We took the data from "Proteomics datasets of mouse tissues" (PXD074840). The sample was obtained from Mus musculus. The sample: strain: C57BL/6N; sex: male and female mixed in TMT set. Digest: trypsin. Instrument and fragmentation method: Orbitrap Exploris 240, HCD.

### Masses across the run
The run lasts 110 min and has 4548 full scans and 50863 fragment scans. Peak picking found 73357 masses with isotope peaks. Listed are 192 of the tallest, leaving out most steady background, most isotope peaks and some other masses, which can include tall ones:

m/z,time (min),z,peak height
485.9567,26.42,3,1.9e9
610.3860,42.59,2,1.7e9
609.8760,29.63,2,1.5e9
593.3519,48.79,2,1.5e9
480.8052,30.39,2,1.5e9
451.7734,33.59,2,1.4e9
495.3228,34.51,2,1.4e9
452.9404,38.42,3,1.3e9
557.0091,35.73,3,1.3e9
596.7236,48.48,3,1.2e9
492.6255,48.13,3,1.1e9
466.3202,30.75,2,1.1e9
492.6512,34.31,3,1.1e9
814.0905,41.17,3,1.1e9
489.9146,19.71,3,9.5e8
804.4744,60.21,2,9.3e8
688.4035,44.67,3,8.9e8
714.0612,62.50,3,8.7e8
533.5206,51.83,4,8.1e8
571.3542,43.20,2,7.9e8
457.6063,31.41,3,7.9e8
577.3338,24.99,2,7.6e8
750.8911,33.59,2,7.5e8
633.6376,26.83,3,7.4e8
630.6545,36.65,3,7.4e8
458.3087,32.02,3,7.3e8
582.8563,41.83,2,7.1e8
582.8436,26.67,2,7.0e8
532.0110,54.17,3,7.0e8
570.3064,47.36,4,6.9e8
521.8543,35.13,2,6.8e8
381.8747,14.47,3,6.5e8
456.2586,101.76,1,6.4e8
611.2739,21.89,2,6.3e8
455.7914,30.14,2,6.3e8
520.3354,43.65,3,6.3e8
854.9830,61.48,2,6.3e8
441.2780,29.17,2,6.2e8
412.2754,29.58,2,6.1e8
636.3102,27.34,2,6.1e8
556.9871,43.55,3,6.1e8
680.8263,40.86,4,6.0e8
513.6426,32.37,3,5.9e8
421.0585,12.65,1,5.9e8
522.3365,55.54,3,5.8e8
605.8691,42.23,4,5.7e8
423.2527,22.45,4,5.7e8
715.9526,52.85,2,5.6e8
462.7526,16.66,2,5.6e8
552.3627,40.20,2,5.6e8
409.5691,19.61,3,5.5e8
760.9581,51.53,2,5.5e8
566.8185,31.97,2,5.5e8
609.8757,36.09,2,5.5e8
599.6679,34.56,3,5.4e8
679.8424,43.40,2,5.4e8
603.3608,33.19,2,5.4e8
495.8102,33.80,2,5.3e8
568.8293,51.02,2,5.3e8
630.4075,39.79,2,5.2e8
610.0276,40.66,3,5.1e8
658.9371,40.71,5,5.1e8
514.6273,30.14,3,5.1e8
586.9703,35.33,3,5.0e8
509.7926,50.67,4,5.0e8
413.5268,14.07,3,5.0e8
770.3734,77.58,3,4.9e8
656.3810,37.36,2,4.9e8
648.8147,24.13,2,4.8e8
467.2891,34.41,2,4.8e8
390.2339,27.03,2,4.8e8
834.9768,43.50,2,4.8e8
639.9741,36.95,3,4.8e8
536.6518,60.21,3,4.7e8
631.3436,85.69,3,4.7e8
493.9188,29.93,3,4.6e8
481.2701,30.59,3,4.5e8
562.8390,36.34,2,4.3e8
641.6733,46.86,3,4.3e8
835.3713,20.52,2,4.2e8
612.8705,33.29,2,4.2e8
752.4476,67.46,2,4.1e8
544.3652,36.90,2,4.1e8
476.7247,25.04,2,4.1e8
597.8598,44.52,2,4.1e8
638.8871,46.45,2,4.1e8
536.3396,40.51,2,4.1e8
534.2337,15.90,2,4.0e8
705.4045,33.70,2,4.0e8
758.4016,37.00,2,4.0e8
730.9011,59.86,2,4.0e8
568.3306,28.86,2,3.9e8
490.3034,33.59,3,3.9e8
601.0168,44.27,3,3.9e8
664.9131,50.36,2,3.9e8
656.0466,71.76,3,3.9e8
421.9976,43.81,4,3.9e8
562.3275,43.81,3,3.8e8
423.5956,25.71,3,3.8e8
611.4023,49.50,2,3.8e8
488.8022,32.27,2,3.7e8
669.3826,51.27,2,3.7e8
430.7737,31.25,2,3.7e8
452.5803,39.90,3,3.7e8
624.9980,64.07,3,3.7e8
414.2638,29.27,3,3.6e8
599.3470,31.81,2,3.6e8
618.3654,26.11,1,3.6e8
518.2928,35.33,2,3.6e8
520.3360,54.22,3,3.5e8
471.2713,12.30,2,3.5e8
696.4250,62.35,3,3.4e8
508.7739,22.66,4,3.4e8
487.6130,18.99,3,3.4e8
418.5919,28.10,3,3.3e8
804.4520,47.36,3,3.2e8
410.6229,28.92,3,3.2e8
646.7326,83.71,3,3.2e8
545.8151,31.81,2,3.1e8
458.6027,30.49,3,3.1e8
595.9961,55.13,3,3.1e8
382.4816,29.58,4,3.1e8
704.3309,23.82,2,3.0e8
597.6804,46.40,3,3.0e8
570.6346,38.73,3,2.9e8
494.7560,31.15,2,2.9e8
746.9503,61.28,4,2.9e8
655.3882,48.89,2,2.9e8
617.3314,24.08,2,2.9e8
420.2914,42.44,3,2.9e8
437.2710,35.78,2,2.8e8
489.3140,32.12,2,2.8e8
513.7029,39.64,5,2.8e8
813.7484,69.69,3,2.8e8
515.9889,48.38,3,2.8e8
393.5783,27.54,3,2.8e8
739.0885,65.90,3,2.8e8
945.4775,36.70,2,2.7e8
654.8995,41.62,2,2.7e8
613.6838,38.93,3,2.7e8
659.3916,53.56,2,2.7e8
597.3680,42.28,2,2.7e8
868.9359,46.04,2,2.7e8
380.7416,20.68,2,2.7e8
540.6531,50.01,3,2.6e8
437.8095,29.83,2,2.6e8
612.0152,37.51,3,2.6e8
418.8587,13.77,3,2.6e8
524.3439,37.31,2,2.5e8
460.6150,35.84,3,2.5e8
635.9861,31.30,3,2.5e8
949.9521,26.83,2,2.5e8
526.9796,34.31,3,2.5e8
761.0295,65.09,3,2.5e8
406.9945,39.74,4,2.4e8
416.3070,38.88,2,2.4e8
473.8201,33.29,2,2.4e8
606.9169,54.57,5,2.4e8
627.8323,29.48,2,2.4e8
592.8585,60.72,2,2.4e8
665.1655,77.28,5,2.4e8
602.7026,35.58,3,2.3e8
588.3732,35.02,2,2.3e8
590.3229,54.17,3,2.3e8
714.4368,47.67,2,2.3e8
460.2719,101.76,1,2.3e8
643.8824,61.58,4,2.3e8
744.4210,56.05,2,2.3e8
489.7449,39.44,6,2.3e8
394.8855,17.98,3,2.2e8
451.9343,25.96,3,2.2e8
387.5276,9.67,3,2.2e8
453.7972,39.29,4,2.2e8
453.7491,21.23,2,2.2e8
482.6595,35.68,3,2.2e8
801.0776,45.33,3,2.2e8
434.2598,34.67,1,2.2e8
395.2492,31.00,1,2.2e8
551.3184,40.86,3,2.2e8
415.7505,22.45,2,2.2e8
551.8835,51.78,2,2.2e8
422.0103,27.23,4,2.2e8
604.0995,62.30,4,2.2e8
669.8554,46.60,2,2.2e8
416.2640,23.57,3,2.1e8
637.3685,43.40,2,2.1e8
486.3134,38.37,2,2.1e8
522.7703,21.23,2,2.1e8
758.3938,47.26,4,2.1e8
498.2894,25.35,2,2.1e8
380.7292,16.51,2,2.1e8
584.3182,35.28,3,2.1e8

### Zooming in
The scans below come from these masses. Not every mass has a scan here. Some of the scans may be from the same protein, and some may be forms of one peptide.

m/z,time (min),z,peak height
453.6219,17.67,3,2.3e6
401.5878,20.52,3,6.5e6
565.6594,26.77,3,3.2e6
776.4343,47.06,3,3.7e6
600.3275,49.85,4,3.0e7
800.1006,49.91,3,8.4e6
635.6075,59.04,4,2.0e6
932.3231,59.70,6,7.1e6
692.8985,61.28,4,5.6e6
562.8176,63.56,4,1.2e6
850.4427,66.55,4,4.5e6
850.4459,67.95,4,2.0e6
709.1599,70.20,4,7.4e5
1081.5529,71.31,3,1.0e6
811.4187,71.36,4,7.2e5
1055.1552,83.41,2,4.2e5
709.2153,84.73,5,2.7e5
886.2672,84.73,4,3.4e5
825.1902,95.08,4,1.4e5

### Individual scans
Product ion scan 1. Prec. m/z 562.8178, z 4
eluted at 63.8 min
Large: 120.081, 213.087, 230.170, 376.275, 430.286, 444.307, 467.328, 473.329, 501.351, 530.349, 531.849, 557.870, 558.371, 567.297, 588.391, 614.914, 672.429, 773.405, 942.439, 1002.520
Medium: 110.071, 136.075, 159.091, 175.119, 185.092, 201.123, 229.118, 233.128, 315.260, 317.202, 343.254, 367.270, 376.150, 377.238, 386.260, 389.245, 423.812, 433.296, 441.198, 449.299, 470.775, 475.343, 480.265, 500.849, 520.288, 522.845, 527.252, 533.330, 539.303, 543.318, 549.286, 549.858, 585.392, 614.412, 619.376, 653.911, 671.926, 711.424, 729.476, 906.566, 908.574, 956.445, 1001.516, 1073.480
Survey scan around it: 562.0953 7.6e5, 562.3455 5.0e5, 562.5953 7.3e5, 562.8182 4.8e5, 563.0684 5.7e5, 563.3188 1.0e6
Peptide: [TMT6plex]-SYSPYDMLESIK[TMT6plex]K[TMT6plex] 99%
Source protein: Annexin A2 (Anxa2, P07356)
Ion assignments:
376.275  y_1 +K[TMT6plex]
367.270  y_2^2+ +K[TMT6plex]
423.812  y_3^2+ +I
467.328  y_4^2+ +S
531.849  y_5^2+ +E
588.391  y_6^2+ +L
653.911  y_7^2+ +M
711.424  y_8^2+ +D
317.202  b_1 +[TMT6plex]-S
480.265  b_2 +Y
567.297  b_3 +S
942.439  b_6 +PYD
1073.480  b_7 +M
522.845  y_5-H2O^2+
549.286  b_3-H2O
539.303  a_3
376.150  internal PYD
136.075  imm(Y)
230.170  tag ion

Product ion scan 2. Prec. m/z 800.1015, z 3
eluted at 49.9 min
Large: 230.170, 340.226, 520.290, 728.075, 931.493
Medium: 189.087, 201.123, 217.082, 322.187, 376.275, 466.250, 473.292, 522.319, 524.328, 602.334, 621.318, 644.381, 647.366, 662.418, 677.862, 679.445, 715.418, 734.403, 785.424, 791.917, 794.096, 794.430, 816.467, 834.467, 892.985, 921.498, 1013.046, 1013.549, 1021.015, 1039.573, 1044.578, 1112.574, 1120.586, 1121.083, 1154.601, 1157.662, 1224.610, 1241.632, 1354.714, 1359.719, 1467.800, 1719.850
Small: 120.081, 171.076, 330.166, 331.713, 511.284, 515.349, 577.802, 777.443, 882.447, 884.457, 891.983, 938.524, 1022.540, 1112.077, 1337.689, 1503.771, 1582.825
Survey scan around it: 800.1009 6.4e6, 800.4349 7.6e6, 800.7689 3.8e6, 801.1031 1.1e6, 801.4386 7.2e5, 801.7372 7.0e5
Peptide: TDLEK[TMT6plex]DIISDTSGDFRK[TMT6plex] 99%
Source protein: Annexin A2 (Anxa2, P07356)
Ion assignments:
376.275  y_1 +K[TMT6plex]
679.445  y_3 +FR
340.226  y_3^2+
938.524  y_6 +SGD
1039.573  y_7 +T
520.290  y_7^2+
1154.601  y_8 +D
577.802  y_8^2+
1241.632  y_9 +S
621.318  y_9^2+
1354.714  y_10 +I
677.862  y_10^2+
1467.800  y_11 +I
734.403  y_11^2+
1582.825  y_12 +D
791.917  y_12^2+
728.075  y_15^3+ +LEK[TMT6plex]
217.082  b_2 +TD
330.166  b_3 +L
816.467  b_5 +EK[TMT6plex]
931.493  b_6 +D
466.250  b_6^2+
1044.578  b_7 +I
1157.662  b_8 +I
1359.719  b_10 +SD
1719.850  b_14
515.349  y_2-NH3
662.418  y_3-NH3
331.713  y_3-NH3^2+
777.443  y_4-NH3
834.467  y_5-NH3
921.498  y_6-NH3
1022.540  y_7-NH3
511.284  y_7-H2O^2+
1224.610  y_9-NH3
1337.689  y_10-NH3
189.087  a_2
794.096  parent-H2O^3+
794.430  parent-NH3^3+
201.123  internal IS
473.292  internal K[TMT6plex]D
602.334  internal EK[TMT6plex]D
715.418  internal DLEK[TMT6plex]
120.081  imm(F)
230.170  tag ion

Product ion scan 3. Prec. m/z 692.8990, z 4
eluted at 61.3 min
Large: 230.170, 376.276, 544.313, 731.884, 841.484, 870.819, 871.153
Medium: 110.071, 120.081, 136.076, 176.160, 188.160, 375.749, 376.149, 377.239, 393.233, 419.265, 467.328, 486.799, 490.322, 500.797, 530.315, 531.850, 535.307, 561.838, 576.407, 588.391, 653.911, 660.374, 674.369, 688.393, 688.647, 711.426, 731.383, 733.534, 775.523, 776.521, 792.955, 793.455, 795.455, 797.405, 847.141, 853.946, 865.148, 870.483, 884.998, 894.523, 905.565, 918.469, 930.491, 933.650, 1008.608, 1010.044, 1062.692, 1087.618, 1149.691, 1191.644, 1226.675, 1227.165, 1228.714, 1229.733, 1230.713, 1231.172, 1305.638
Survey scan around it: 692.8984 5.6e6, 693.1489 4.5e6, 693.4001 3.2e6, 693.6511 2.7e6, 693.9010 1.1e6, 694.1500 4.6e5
Against scan 1, the neutral mass is about 520.32 Da heavier. Recurring here: scan 1's y_1, y_4^2+, y_5^2+, y_6^2+, y_7^2+ and y_8^2+. Moved by the same mass: that scan's b_3 to 1087.618 (b_5 here).
Peptide: [TMT6plex]-YK[TMT6plex]SYSPYDMLESIK[TMT6plex]K[TMT6plex] 99%
Source protein: Annexin A2 (Anxa2, P07356)
Ion assignments:
376.276  y_1 +K[TMT6plex]
733.534  y_2 +K[TMT6plex]
933.650  y_4 +SI
467.328  y_4^2+
1062.692  y_5 +E
531.850  y_5^2+
588.391  y_6^2+ +L
653.911  y_7^2+ +M
711.426  y_8^2+ +D
792.955  y_9^2+ +Y
841.484  y_10^2+ +P
884.998  y_11^2+ +S
1010.044  y_13^2+ +SY
393.233  b_1 +[TMT6plex]-Y
375.749  b_2^2+ +K[TMT6plex]
419.265  b_3^2+ +S
500.797  b_4^2+ +Y
1087.618  b_5 +S
544.313  b_5^2+
674.369  b_7^2+ +PY
731.884  b_8^2+ +D
797.405  b_9^2+ +M
853.946  b_10^2+ +L
918.469  b_11^2+ +E
535.307  b_5-H2O^2+
688.393  parent-H2O^4+
688.647  parent-NH3^4+
376.149  internal PYD
136.076  imm(Y)
230.170  tag ion
793.455  y_9^2+ isotope

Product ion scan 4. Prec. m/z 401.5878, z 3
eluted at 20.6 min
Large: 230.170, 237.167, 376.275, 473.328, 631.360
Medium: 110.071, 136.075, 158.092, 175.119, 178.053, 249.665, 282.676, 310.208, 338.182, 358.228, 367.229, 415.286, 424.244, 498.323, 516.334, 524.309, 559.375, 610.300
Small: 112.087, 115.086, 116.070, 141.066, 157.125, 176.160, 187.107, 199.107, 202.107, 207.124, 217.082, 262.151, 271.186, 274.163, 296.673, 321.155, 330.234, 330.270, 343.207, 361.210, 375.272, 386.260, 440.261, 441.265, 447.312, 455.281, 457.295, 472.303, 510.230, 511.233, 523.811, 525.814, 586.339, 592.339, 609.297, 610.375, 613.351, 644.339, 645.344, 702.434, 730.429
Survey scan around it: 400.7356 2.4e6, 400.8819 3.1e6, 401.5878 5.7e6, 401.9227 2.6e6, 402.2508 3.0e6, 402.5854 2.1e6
Peptide: K[TMT6plex]GTDVPK[TMT6plex] 75%
Source protein: Annexin A2 (Anxa2, P07356), if the peptide is right
Ion assignments:
376.275  y_1 +K[TMT6plex]
473.328  y_2 +P
237.167  y_2^2+
415.286  b_2 +K[TMT6plex]G
516.334  b_3 +T
631.360  b_4 +D
730.429  b_5 +V
498.323  b_3-H2O
249.665  b_3-H2O^2+
613.351  b_4-H2O
330.270  a_1
702.434  a_5
217.082  internal TD
230.170  tag ion

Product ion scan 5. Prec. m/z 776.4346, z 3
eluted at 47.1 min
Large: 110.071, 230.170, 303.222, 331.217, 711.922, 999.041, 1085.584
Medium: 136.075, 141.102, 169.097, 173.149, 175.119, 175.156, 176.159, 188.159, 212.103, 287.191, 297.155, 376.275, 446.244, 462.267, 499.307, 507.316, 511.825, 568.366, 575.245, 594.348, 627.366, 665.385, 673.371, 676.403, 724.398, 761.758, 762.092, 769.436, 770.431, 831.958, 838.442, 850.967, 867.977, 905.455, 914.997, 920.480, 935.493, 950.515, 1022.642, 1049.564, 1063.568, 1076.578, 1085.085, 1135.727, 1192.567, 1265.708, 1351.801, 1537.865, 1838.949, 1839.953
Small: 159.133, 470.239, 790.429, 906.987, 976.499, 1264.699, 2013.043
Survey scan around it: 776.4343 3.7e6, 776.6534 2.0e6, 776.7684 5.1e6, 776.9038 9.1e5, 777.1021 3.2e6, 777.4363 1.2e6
Peptide: [TMT6plex]-TPAQYDASELK[TMT6plex]ASMK[TMT6plex] 99%
Source protein: Annexin A2 (Anxa2, P07356)
Ion assignments:
376.275  y_1 +K[TMT6plex]
507.316  y_2 +M
594.348  y_3 +S
665.385  y_4 +A
1022.642  y_5 +K[TMT6plex]
511.825  y_5^2+
1135.727  y_6 +L
568.366  y_6^2+
1351.801  y_8 +SE
676.403  y_8^2+
711.922  y_9^2+ +A
1537.865  y_10 +D
769.436  y_10^2+
850.967  y_11^2+ +Y
914.997  y_12^2+ +Q
950.515  y_13^2+ +A
999.041  y_14^2+ +P
331.217  b_1 +[TMT6plex]-T
499.307  b_3 +PA
627.366  b_4 +Q
790.429  b_5 +Y
905.455  b_6 +D
976.499  b_7 +A
1192.567  b_9 +SE
831.958  b_11^2+ +LK[TMT6plex]
303.222  a_1
770.431  parent-H2O^3+
141.102  internal PA-CO
169.097  internal PA
297.155  internal PAQ
575.245  internal PAQYD
136.075  imm(Y)
230.170  tag ion

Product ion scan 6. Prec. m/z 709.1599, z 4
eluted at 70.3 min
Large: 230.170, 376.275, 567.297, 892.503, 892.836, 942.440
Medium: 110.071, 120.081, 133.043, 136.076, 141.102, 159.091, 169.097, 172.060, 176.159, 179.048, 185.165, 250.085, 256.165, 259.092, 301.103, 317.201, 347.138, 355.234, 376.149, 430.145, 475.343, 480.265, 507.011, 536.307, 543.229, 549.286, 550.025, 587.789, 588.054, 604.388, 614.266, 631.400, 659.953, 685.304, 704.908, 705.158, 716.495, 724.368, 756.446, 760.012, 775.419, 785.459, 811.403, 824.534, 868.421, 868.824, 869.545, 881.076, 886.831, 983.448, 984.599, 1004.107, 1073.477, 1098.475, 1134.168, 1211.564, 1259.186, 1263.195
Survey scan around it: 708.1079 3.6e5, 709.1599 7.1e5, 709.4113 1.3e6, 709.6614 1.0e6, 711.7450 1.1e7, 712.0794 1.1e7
Compared with scan 1, this peptide measures about 585.37 Da heavier. Shared peaks include scan 1's b_1, b_2, b_3, b_6, b_7 and y_1. Shifted by that mass, divided by the ion's charge: that scan's y_2^2+ to 659.953 (y_5^2+ here), y_3^2+ to 716.495 (y_6^2+ here), y_4^2+ to 760.012 (y_7^2+ here), y_5^2+ to 824.534 (y_8^2+ here), y_6^2+ to 881.076 (y_9^2+ here).
Peptide: [TMT6plex]-SYSPYDMLESIK[TMT6plex]K[TMT6plex]EVK[TMT6plex] 99%
Source protein: Annexin A2 (Anxa2, P07356)
Ion assignments:
376.275  y_1 +K[TMT6plex]
475.343  y_2 +V
604.388  y_3 +E
659.953  y_5^2+ +K[TMT6plex]K[TMT6plex]
716.495  y_6^2+ +I
760.012  y_7^2+ +S
507.011  y_7^3+
824.534  y_8^2+ +E
550.025  y_8^3+
881.076  y_9^2+ +L
631.400  y_10^3+ +M
1004.107  y_11^2+ +D
1134.168  y_13^2+ +PY
756.446  y_13^3+
785.459  y_14^3+ +S
317.201  b_1 +[TMT6plex]-S
480.265  b_2 +Y
567.297  b_3 +S
942.440  b_6 +PYD
1073.477  b_7 +M
549.286  b_3-H2O
704.908  parent-NH3^4+
376.149  internal PYD
136.076  imm(Y)
230.170  tag ion
705.158  parent-NH3^4+ isotope

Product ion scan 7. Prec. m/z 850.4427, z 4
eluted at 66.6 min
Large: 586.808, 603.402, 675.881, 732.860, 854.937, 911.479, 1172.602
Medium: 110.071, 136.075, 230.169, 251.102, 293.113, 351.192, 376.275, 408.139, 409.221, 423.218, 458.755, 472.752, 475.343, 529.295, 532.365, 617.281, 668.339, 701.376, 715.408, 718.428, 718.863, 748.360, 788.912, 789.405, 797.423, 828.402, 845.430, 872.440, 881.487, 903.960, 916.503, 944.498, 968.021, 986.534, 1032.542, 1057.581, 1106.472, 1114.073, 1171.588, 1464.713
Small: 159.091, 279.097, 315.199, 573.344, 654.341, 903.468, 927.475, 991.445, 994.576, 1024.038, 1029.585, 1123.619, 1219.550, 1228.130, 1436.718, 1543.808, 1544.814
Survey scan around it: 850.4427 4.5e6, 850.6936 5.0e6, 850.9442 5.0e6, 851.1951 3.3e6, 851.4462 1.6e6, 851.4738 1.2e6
Peptide: [TMT6plex]-RAEDGSVIDYELIDQDARELYDAGVK[TMT6plex] 99%
Source protein: Annexin A2 (Anxa2, P07356)
Ion assignments:
376.275  y_1 +K[TMT6plex]
475.343  y_2 +V
532.365  y_3 +G
603.402  y_4 +A
718.428  y_5 +D
881.487  y_6 +Y
994.576  y_7 +L
1123.619  y_8 +E
675.881  y_10^2+ +AR
797.423  y_12^2+ +QD
854.937  y_13^2+ +D
911.479  y_14^2+ +I
968.021  y_15^2+ +L
1032.542  y_16^2+ +E
1114.073  y_17^2+ +Y
1171.588  y_18^2+ +D
1228.130  y_19^2+ +I
701.376  b_4
351.192  b_4^2+
845.430  b_6 +GS
423.218  b_6^2+
944.498  b_7 +V
472.752  b_7^2+
1057.581  b_8 +I
529.295  b_8^2+
1172.602  b_9 +D
586.808  b_9^2+
668.339  b_10^2+ +Y
1464.713  b_11 +E
732.860  b_11^2+
789.405  b_12^2+ +L
788.912  y_12-NH3^2+
1024.038  y_16-NH3^2+
828.402  b_6-NH3
927.475  b_7-NH3
916.503  a_7
1029.585  a_8
1436.718  a_11
251.102  internal DY-CO
279.097  internal DY
293.113  internal YE
408.139  internal DYE
136.075  imm(Y)
230.169  tag ion

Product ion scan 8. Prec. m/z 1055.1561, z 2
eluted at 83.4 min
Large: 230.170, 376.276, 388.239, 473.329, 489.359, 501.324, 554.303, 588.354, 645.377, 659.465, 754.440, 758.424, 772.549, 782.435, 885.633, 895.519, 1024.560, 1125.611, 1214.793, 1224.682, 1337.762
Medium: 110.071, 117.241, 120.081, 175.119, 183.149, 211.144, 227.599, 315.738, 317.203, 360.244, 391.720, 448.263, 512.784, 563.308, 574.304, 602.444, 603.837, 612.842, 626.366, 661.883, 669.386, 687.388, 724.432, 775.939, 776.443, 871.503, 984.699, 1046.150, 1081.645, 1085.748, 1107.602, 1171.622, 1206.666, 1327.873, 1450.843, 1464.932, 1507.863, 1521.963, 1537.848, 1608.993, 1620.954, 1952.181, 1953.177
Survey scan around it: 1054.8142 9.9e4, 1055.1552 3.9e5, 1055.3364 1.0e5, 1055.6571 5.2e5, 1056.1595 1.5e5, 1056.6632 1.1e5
Peptide: [TMT6plex]-SALSGHLETVILGLLK[TMT6plex] 99%
Source protein: Annexin A2 (Anxa2, P07356)
Ion assignments:
376.276  y_1 +K[TMT6plex]
489.359  y_2 +L
602.444  y_3 +L
659.465  y_4 +G
772.549  y_5 +L
885.633  y_6 +I
984.699  y_7 +V
1085.748  y_8 +T
1214.793  y_9 +E
1327.873  y_10 +L
1464.932  y_11 +H
1521.963  y_12 +G
1608.993  y_13 +S
317.203  b_1 +[TMT6plex]-S
388.239  b_2 +A
501.324  b_3 +L
588.354  b_4 +S
645.377  b_5 +G
782.435  b_6 +H
895.519  b_7 +L
1024.560  b_8 +E
512.784  b_8^2+
1125.611  b_9 +T
563.308  b_9^2+
1224.682  b_10 +V
612.842  b_10^2+
1337.762  b_11 +I
669.386  b_11^2+
1450.843  b_12 +L
1507.863  b_13 +G
754.440  b_13^2+
1620.954  b_14 +L
1107.602  b_9-H2O
554.303  b_9-H2O^2+
1206.666  b_10-H2O
603.837  b_10-H2O^2+
360.244  a_2
473.329  a_3
1046.150  parent-H2O^2+
110.071  imm(H)
230.170  tag ion

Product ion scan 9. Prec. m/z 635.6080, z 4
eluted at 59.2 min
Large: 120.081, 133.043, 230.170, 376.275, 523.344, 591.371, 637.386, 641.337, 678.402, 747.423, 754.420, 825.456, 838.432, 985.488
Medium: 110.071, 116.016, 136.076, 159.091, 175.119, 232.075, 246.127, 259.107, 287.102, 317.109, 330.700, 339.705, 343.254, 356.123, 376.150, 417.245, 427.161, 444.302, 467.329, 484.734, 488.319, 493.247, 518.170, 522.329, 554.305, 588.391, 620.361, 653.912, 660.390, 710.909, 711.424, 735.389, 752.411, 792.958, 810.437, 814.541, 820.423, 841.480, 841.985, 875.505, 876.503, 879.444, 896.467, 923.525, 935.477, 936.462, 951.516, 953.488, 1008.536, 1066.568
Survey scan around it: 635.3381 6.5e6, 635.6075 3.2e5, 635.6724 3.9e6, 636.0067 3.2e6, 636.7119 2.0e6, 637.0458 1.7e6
Relative to scan 3, the neutral mass is about 229.16 Da lighter. The peaks in common include that scan's y_1, y_4^2+, y_6^2+, y_7^2+, y_8^2+, y_9^2+ and y_10^2+.
Peptide: YK[TMT6plex]SYSPYDMLESIK[TMT6plex]K[TMT6plex] 99%
Source protein: Annexin A2 (Anxa2, P07356)
Ion assignments:
376.275  y_1 +K[TMT6plex]
467.329  y_4^2+ +SIK[TMT6plex]
588.391  y_6^2+ +LE
653.912  y_7^2+ +M
711.424  y_8^2+ +D
792.958  y_9^2+ +Y
841.480  y_10^2+ +P
136.076  imm(Y)
230.170  tag ion
841.985  y_10^2+ isotope

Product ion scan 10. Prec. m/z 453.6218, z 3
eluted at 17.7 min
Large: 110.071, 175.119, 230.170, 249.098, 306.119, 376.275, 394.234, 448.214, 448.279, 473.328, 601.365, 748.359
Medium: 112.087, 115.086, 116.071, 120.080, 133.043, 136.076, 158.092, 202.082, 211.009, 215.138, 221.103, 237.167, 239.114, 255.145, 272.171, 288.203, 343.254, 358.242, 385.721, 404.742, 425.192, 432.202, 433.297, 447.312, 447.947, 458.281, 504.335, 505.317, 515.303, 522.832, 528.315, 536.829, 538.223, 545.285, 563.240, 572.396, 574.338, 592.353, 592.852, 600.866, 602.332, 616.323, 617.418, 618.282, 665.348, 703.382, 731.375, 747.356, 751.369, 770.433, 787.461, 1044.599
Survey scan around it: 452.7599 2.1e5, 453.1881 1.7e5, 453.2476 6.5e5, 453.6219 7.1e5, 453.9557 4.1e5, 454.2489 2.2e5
Peptide: RK[TMT6plex]GTDVPK[TMT6plex] 30%
Source protein: Annexin A2 (Anxa2, P07356), if the peptide is right
Ion assignments:
376.275  y_1 +K[TMT6plex]
473.328  y_2 +P
237.167  y_2^2+
572.396  y_3 +V
787.461  b_5
394.234  b_5^2+
770.433  b_5-NH3
385.721  b_5-NH3^2+
447.947  parent-NH3^3+
112.087  imm(R-NH3)
230.170  tag ion

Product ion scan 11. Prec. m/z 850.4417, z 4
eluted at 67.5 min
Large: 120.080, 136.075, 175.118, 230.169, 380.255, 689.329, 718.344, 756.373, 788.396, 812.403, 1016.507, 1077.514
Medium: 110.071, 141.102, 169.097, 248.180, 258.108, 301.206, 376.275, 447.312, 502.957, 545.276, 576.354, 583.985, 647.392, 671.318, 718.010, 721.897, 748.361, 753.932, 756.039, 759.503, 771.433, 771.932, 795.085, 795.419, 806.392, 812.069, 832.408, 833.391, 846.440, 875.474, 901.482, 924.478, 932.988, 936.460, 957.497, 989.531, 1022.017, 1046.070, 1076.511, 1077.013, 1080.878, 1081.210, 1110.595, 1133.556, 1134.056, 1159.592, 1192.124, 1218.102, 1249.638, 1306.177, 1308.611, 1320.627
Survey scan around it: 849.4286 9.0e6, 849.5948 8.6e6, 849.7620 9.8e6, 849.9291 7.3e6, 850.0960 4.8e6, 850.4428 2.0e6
Peptide: [TMT6plex]-AEDGSVIDYELIDQDARELYDAGVK[TMT6plex]R 99%
Source protein: Annexin A2 (Anxa2, P07356)
Ion assignments:
175.118  y_1 +R
759.503  y_5
380.255  y_5^2+
753.932  y_11^2+
502.957  y_11^3+
875.474  y_13^2+ +QD
583.985  y_13^3+
932.988  y_14^2+ +D
989.531  y_15^2+ +I
1046.070  y_16^2+ +L
1110.595  y_17^2+ +E
1192.124  y_18^2+ +Y
795.085  y_18^3+
1249.638  y_19^2+ +D
1306.177  y_20^2+ +I
301.206  b_1 +[TMT6plex]-A
545.276  b_3 +ED
689.329  b_5 +GS
788.396  b_6 +V
901.482  b_7 +I
1016.507  b_8 +D
1308.611  b_10 +YE
1320.627  b_21^2+
924.478  y_14-NH3^2+
671.318  b_5-H2O
136.075  imm(Y)
230.169  tag ion
795.419  y_18^3+ isotope

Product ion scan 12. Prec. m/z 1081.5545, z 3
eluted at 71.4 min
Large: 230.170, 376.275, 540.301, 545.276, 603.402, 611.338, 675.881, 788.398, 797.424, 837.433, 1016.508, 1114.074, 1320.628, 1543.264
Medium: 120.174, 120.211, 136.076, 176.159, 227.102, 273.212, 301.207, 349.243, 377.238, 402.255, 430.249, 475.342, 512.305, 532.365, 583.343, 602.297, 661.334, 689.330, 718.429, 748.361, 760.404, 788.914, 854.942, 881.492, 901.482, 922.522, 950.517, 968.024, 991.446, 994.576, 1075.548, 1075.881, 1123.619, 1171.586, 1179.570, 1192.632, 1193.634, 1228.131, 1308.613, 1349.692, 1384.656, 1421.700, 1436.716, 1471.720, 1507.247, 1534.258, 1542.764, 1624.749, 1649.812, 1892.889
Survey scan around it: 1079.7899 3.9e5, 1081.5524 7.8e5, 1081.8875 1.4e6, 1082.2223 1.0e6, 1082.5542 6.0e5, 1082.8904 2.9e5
Compared with scan 11, the neutral mass is about 156.10 Da lighter. Shared peaks include that scan's b_1, b_3, b_5, b_6, b_7, b_8, b_10 and b_21^2+. Shifted by that mass, divided by the ion's charge: scan 11's y_5 to 603.402 (y_4 here), y_11^2+ to 675.881 (y_10^2+ here), y_13^2+ to 797.424 (y_12^2+ here), y_14^2+ to 854.942 (y_13^2+ here), y_16^2+ to 968.024 (y_15^2+ here).
Peptide: [TMT6plex]-AEDGSVIDYELIDQDARELYDAGVK[TMT6plex] 99%
Source protein: Annexin A2 (Anxa2, P07356)
Ion assignments:
376.275  y_1 +K[TMT6plex]
475.342  y_2 +V
532.365  y_3 +G
603.402  y_4 +A
718.429  y_5 +D
881.492  y_6 +Y
994.576  y_7 +L
1123.619  y_8 +E
675.881  y_10^2+ +AR
797.424  y_12^2+ +QD
854.942  y_13^2+ +D
968.024  y_15^2+ +LI
1114.074  y_17^2+ +YE
1171.586  y_18^2+ +D
1228.131  y_19^2+ +I
1349.692  y_22^2+ +GSV
1471.720  y_24^2+ +ED
301.207  b_1 +[TMT6plex]-A
430.249  b_2 +E
545.276  b_3 +D
602.297  b_4 +G
689.330  b_5 +S
788.398  b_6 +V
901.482  b_7 +I
1016.508  b_8 +D
1179.570  b_9 +Y
1308.613  b_10 +E
1421.700  b_11 +L
1649.812  b_13 +ID
1892.889  b_15 +QD
1320.628  b_21^2+
1384.656  b_23^2+ +AG
788.914  y_12-NH3^2+
273.212  a_1
402.255  a_2
661.334  a_5
760.404  a_6
1075.548  parent-H2O^3+
1075.881  parent-NH3^3+
136.076  imm(Y)
230.170  tag ion

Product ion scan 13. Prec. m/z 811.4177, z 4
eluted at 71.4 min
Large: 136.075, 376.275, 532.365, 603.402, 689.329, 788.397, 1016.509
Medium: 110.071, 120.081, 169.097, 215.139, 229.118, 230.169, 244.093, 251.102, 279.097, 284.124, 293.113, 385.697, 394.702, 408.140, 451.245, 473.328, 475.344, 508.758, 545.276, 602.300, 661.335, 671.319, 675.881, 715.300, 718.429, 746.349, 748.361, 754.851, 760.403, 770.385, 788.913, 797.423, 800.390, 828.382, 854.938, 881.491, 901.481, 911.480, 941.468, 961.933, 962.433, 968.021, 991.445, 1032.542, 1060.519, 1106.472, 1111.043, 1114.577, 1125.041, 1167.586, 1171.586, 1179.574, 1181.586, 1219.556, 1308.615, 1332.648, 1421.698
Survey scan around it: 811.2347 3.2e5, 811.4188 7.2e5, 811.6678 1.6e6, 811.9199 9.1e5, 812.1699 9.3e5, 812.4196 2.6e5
The same neutral mass as scan 12, in a different charge state and at about the same time. Shared peaks include scan 12's y_4, y_5, y_6, y_10^2+, y_12^2+, y_13^2+, y_15^2+ and y_18^2+.
Peptide: [TMT6plex]-AEDGSVIDYELIDQDARELYDAGVK[TMT6plex] 99%
Source protein: Annexin A2 (Anxa2, P07356)
Ion assignments:
376.275  y_1 +K[TMT6plex]
475.344  y_2 +V
532.365  y_3 +G
603.402  y_4 +A
718.429  y_5 +D
881.491  y_6 +Y
675.881  y_10^2+
797.423  y_12^2+ +QD
854.938  y_13^2+ +D
911.480  y_14^2+ +I
968.021  y_15^2+ +L
1032.542  y_16^2+ +E
1171.586  y_18^2+ +DY
545.276  b_3 +[TMT6plex]-AED
602.300  b_4 +G
689.329  b_5 +S
788.397  b_6 +V
901.481  b_7 +I
1016.509  b_8 +D
1179.574  b_9 +Y
1308.615  b_10 +E
1421.698  b_11 +L
1060.519  b_17^2+
1125.041  b_18^2+ +E
1181.586  b_19^2+ +L
788.913  y_12-NH3^2+
671.319  b_5-H2O
770.385  b_6-H2O
661.335  a_5
760.403  a_6
229.118  internal ID
244.093  internal DQ
251.102  internal DY-CO
279.097  internal DY
293.113  internal YE
408.140  internal DYE
136.075  imm(Y)
230.169  tag ion

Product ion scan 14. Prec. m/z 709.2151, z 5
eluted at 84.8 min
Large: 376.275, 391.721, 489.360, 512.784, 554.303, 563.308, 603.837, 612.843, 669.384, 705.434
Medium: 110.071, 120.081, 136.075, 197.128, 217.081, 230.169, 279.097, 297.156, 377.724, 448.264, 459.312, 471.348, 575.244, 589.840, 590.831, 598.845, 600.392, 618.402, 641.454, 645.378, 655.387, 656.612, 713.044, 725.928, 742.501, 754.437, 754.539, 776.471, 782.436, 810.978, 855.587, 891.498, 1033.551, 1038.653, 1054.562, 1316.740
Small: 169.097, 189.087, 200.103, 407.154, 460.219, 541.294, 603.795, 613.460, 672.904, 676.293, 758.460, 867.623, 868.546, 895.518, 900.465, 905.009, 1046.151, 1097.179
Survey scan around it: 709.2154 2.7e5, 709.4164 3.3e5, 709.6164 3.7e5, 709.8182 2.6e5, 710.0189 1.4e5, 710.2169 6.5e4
Against scan 8, the neutral mass is about 1432.74 Da heavier. Shared peaks include scan 8's b_7, b_8^2+, b_9^2+, b_10^2+, b_11^2+, b_13^2+, y_1 and y_2.
Peptide: [TMT6plex]-SALSGHLETVILGLLK[TMT6plex]TPAQYDASELK[TMT6plex] 99%
Source protein: Annexin A2 (Anxa2, P07356)
Ion assignments:
376.275  y_1 +K[TMT6plex]
489.360  y_2 +L
618.402  y_3 +E
705.434  y_4 +S
776.471  y_5 +A
891.498  y_6 +D
1054.562  y_7 +Y
905.009  y_12^2+
645.378  b_5
782.436  b_6 +H
391.721  b_6^2+
895.518  b_7 +L
448.264  b_7^2+
512.784  b_8^2+ +E
563.308  b_9^2+ +T
612.843  b_10^2+ +V
669.384  b_11^2+ +I
725.928  b_12^2+ +L
754.437  b_13^2+ +G
810.978  b_14^2+ +L
1046.151  b_16^2+ +LK[TMT6plex]
471.348  y_2-H2O
600.392  y_3-H2O
758.460  y_5-H2O
554.303  b_9-H2O^2+
603.837  b_10-H2O^2+
169.097  internal PA
189.087  internal SE-CO
200.103  internal AQ
217.081  internal SE
279.097  internal YD
297.156  internal PAQ
407.154  internal QYD
459.312  internal K[TMT6plex]T
460.219  internal PAQY
575.244  internal PAQYD
641.454  internal GLLK[TMT6plex]
110.071  imm(H)
136.075  imm(Y)
230.169  tag ion

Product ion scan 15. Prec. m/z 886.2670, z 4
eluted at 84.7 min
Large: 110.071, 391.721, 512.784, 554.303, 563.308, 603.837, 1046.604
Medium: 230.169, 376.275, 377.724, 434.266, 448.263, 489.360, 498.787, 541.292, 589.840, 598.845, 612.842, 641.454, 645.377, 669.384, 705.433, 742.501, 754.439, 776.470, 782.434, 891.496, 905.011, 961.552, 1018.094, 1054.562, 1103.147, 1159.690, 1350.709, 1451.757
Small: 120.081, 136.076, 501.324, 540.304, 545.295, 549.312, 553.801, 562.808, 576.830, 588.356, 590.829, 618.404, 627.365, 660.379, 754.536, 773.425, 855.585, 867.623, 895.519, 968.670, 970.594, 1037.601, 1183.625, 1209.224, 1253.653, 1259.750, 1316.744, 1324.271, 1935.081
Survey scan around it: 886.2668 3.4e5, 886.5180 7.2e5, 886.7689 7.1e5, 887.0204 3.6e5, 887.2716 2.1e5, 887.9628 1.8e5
The same neutral mass as scan 14, in a different charge state and at about the same time. Shared peaks include that scan's y_1, y_2, y_3, y_4, y_5, y_6, y_7 and y_12^2+.
Peptide: [TMT6plex]-SALSGHLETVILGLLK[TMT6plex]TPAQYDASELK[TMT6plex] 99%
Source protein: Annexin A2 (Anxa2, P07356)
Ion assignments:
376.275  y_1 +K[TMT6plex]
489.360  y_2 +L
618.404  y_3 +E
705.433  y_4 +S
776.470  y_5 +A
891.496  y_6 +D
1054.562  y_7 +Y
1253.653  y_9 +AQ
1350.709  y_10 +P
1451.757  y_11 +T
905.011  y_12^2+ +K[TMT6plex]
961.552  y_13^2+ +L
1018.094  y_14^2+ +L
1046.604  y_15^2+ +G
1103.147  y_16^2+ +L
1159.690  y_17^2+ +I
1209.224  y_18^2+ +V
1259.750  y_19^2+ +T
1324.271  y_20^2+ +E
501.324  b_3 +[TMT6plex]-SAL
588.356  b_4 +S
645.377  b_5 +G
782.434  b_6 +H
391.721  b_6^2+
895.519  b_7 +L
448.263  b_7^2+
512.784  b_8^2+ +E
563.308  b_9^2+ +T
612.842  b_10^2+ +V
669.384  b_11^2+ +I
754.439  b_13^2+ +LG
1037.601  y_15-H2O^2+
627.365  b_5-H2O
554.303  b_9-H2O^2+
603.837  b_10-H2O^2+
660.379  b_11-H2O^2+
641.454  internal GLLK[TMT6plex]
110.071  imm(H)
136.076  imm(Y)
230.169  tag ion

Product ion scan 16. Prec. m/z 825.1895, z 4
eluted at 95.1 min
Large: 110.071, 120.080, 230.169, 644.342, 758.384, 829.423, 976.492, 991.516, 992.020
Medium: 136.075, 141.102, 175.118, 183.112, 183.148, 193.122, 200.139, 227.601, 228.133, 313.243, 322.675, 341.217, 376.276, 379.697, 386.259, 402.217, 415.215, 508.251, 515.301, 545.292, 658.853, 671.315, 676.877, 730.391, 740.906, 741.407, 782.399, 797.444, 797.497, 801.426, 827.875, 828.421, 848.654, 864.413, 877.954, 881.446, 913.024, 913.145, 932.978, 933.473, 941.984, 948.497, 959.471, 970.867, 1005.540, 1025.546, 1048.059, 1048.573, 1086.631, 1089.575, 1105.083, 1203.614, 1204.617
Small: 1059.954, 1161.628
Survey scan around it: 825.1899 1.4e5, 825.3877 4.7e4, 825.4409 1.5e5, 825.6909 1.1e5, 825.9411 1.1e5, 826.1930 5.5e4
Peptide: [TMT6plex]-GDLENAFLNLVQC[Carbamidomethyl]IQ[Deamidated]NK[TMT6plex]PLYFADR 65%; or [TMT6plex]-GDLENAFLNLVQ[Deamidated]C[Carbamidomethyl]IQNK[TMT6plex]PLYFADR 25%; or [TMT6plex]-GDLENAFLNLVQC[Carbamidomethyl]IQN[Deamidated]K[TMT6plex]PLYFADR 5%
The doubt is over which residue is modified.
Source protein: Annexin A2 (Anxa2, P07356)
Ion assignments, taking the likeliest candidate:
175.118  y_1 +R
508.251  y_4 +FAD
671.315  y_5 +Y
881.446  y_7 +PL
676.877  y_9^2+ +NK[TMT6plex]
741.407  y_10^2+ +Q[Deamidated]
877.954  y_12^2+ +C[Carbamidomethyl]I
941.984  y_13^2+ +Q
991.516  y_14^2+ +V
1048.059  y_15^2+ +L
1105.083  y_16^2+ +N
1161.628  y_17^2+ +L
402.217  b_2 +[TMT6plex]-GD
515.301  b_3 +L
644.342  b_4 +E
758.384  b_5 +N
829.423  b_6 +A
976.492  b_7 +F
1089.575  b_8 +L
1203.614  b_9 +N
864.413  y_7-NH3
932.978  y_13-H2O^2+
933.473  y_13-NH3^2+
959.471  b_7-NH3
730.391  a_5
801.426  a_6
948.497  a_7
200.139  internal LN-CO
228.133  internal LN
341.217  internal LNL
120.080  imm(F)
136.075  imm(Y)
230.169  tag ion
992.020  y_14^2+ isotope
1204.617  b_9 isotope

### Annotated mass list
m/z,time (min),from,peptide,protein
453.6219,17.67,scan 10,RK[TMT6plex]GTDVPK[TMT6plex] (only a guess),"Anxa2, if the peptide is right"
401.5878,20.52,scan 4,K[TMT6plex]GTDVPK[TMT6plex] (uncertain),"Anxa2, if the peptide is right"
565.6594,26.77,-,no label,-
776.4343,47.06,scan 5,[TMT6plex]-TPAQYDASELK[TMT6plex]ASMK[TMT6plex],Anxa2
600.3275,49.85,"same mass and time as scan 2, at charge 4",TDLEK[TMT6plex]DIISDTSGDFRK[TMT6plex],Anxa2
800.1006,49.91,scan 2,TDLEK[TMT6plex]DIISDTSGDFRK[TMT6plex],Anxa2
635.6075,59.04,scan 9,YK[TMT6plex]SYSPYDMLESIK[TMT6plex]K[TMT6plex],Anxa2
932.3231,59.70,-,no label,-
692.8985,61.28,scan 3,[TMT6plex]-YK[TMT6plex]SYSPYDMLESIK[TMT6plex]K[TMT6plex],Anxa2
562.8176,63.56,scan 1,[TMT6plex]-SYSPYDMLESIK[TMT6plex]K[TMT6plex],Anxa2
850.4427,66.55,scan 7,[TMT6plex]-RAEDGSVIDYELIDQDARELYDAGVK[TMT6plex],Anxa2
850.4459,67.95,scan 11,[TMT6plex]-AEDGSVIDYELIDQDARELYDAGVK[TMT6plex]R,Anxa2
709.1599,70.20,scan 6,[TMT6plex]-SYSPYDMLESIK[TMT6plex]K[TMT6plex]EVK[TMT6plex],Anxa2
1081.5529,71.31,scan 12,[TMT6plex]-AEDGSVIDYELIDQDARELYDAGVK[TMT6plex],Anxa2
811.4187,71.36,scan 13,[TMT6plex]-AEDGSVIDYELIDQDARELYDAGVK[TMT6plex],Anxa2
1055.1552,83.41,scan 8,[TMT6plex]-SALSGHLETVILGLLK[TMT6plex],Anxa2
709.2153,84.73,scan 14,[TMT6plex]-SALSGHLETVILGLLK[TMT6plex]TPAQYDASELK[TMT6plex],Anxa2
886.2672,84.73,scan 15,[TMT6plex]-SALSGHLETVILGLLK[TMT6plex]TPAQYDASELK[TMT6plex],Anxa2
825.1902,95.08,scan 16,[TMT6plex]-GDLENAFLNLVQC[Carbamidomethyl]IQ[Deamidated]NK[TMT6plex]PLYFADR (site uncertain),Anxa2

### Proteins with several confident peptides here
- Scans 1, 2, 3, 5, 6, 7, 8, 9, 11, 12, 13, 14, 15 and 16: 11 peptides of Annexin A2 (Anxa2, P07356). These scans cover residues 89-119, 153-169, 179-205 and 232-273 of its 339 residues. Scans 4 and 10 may belong here too.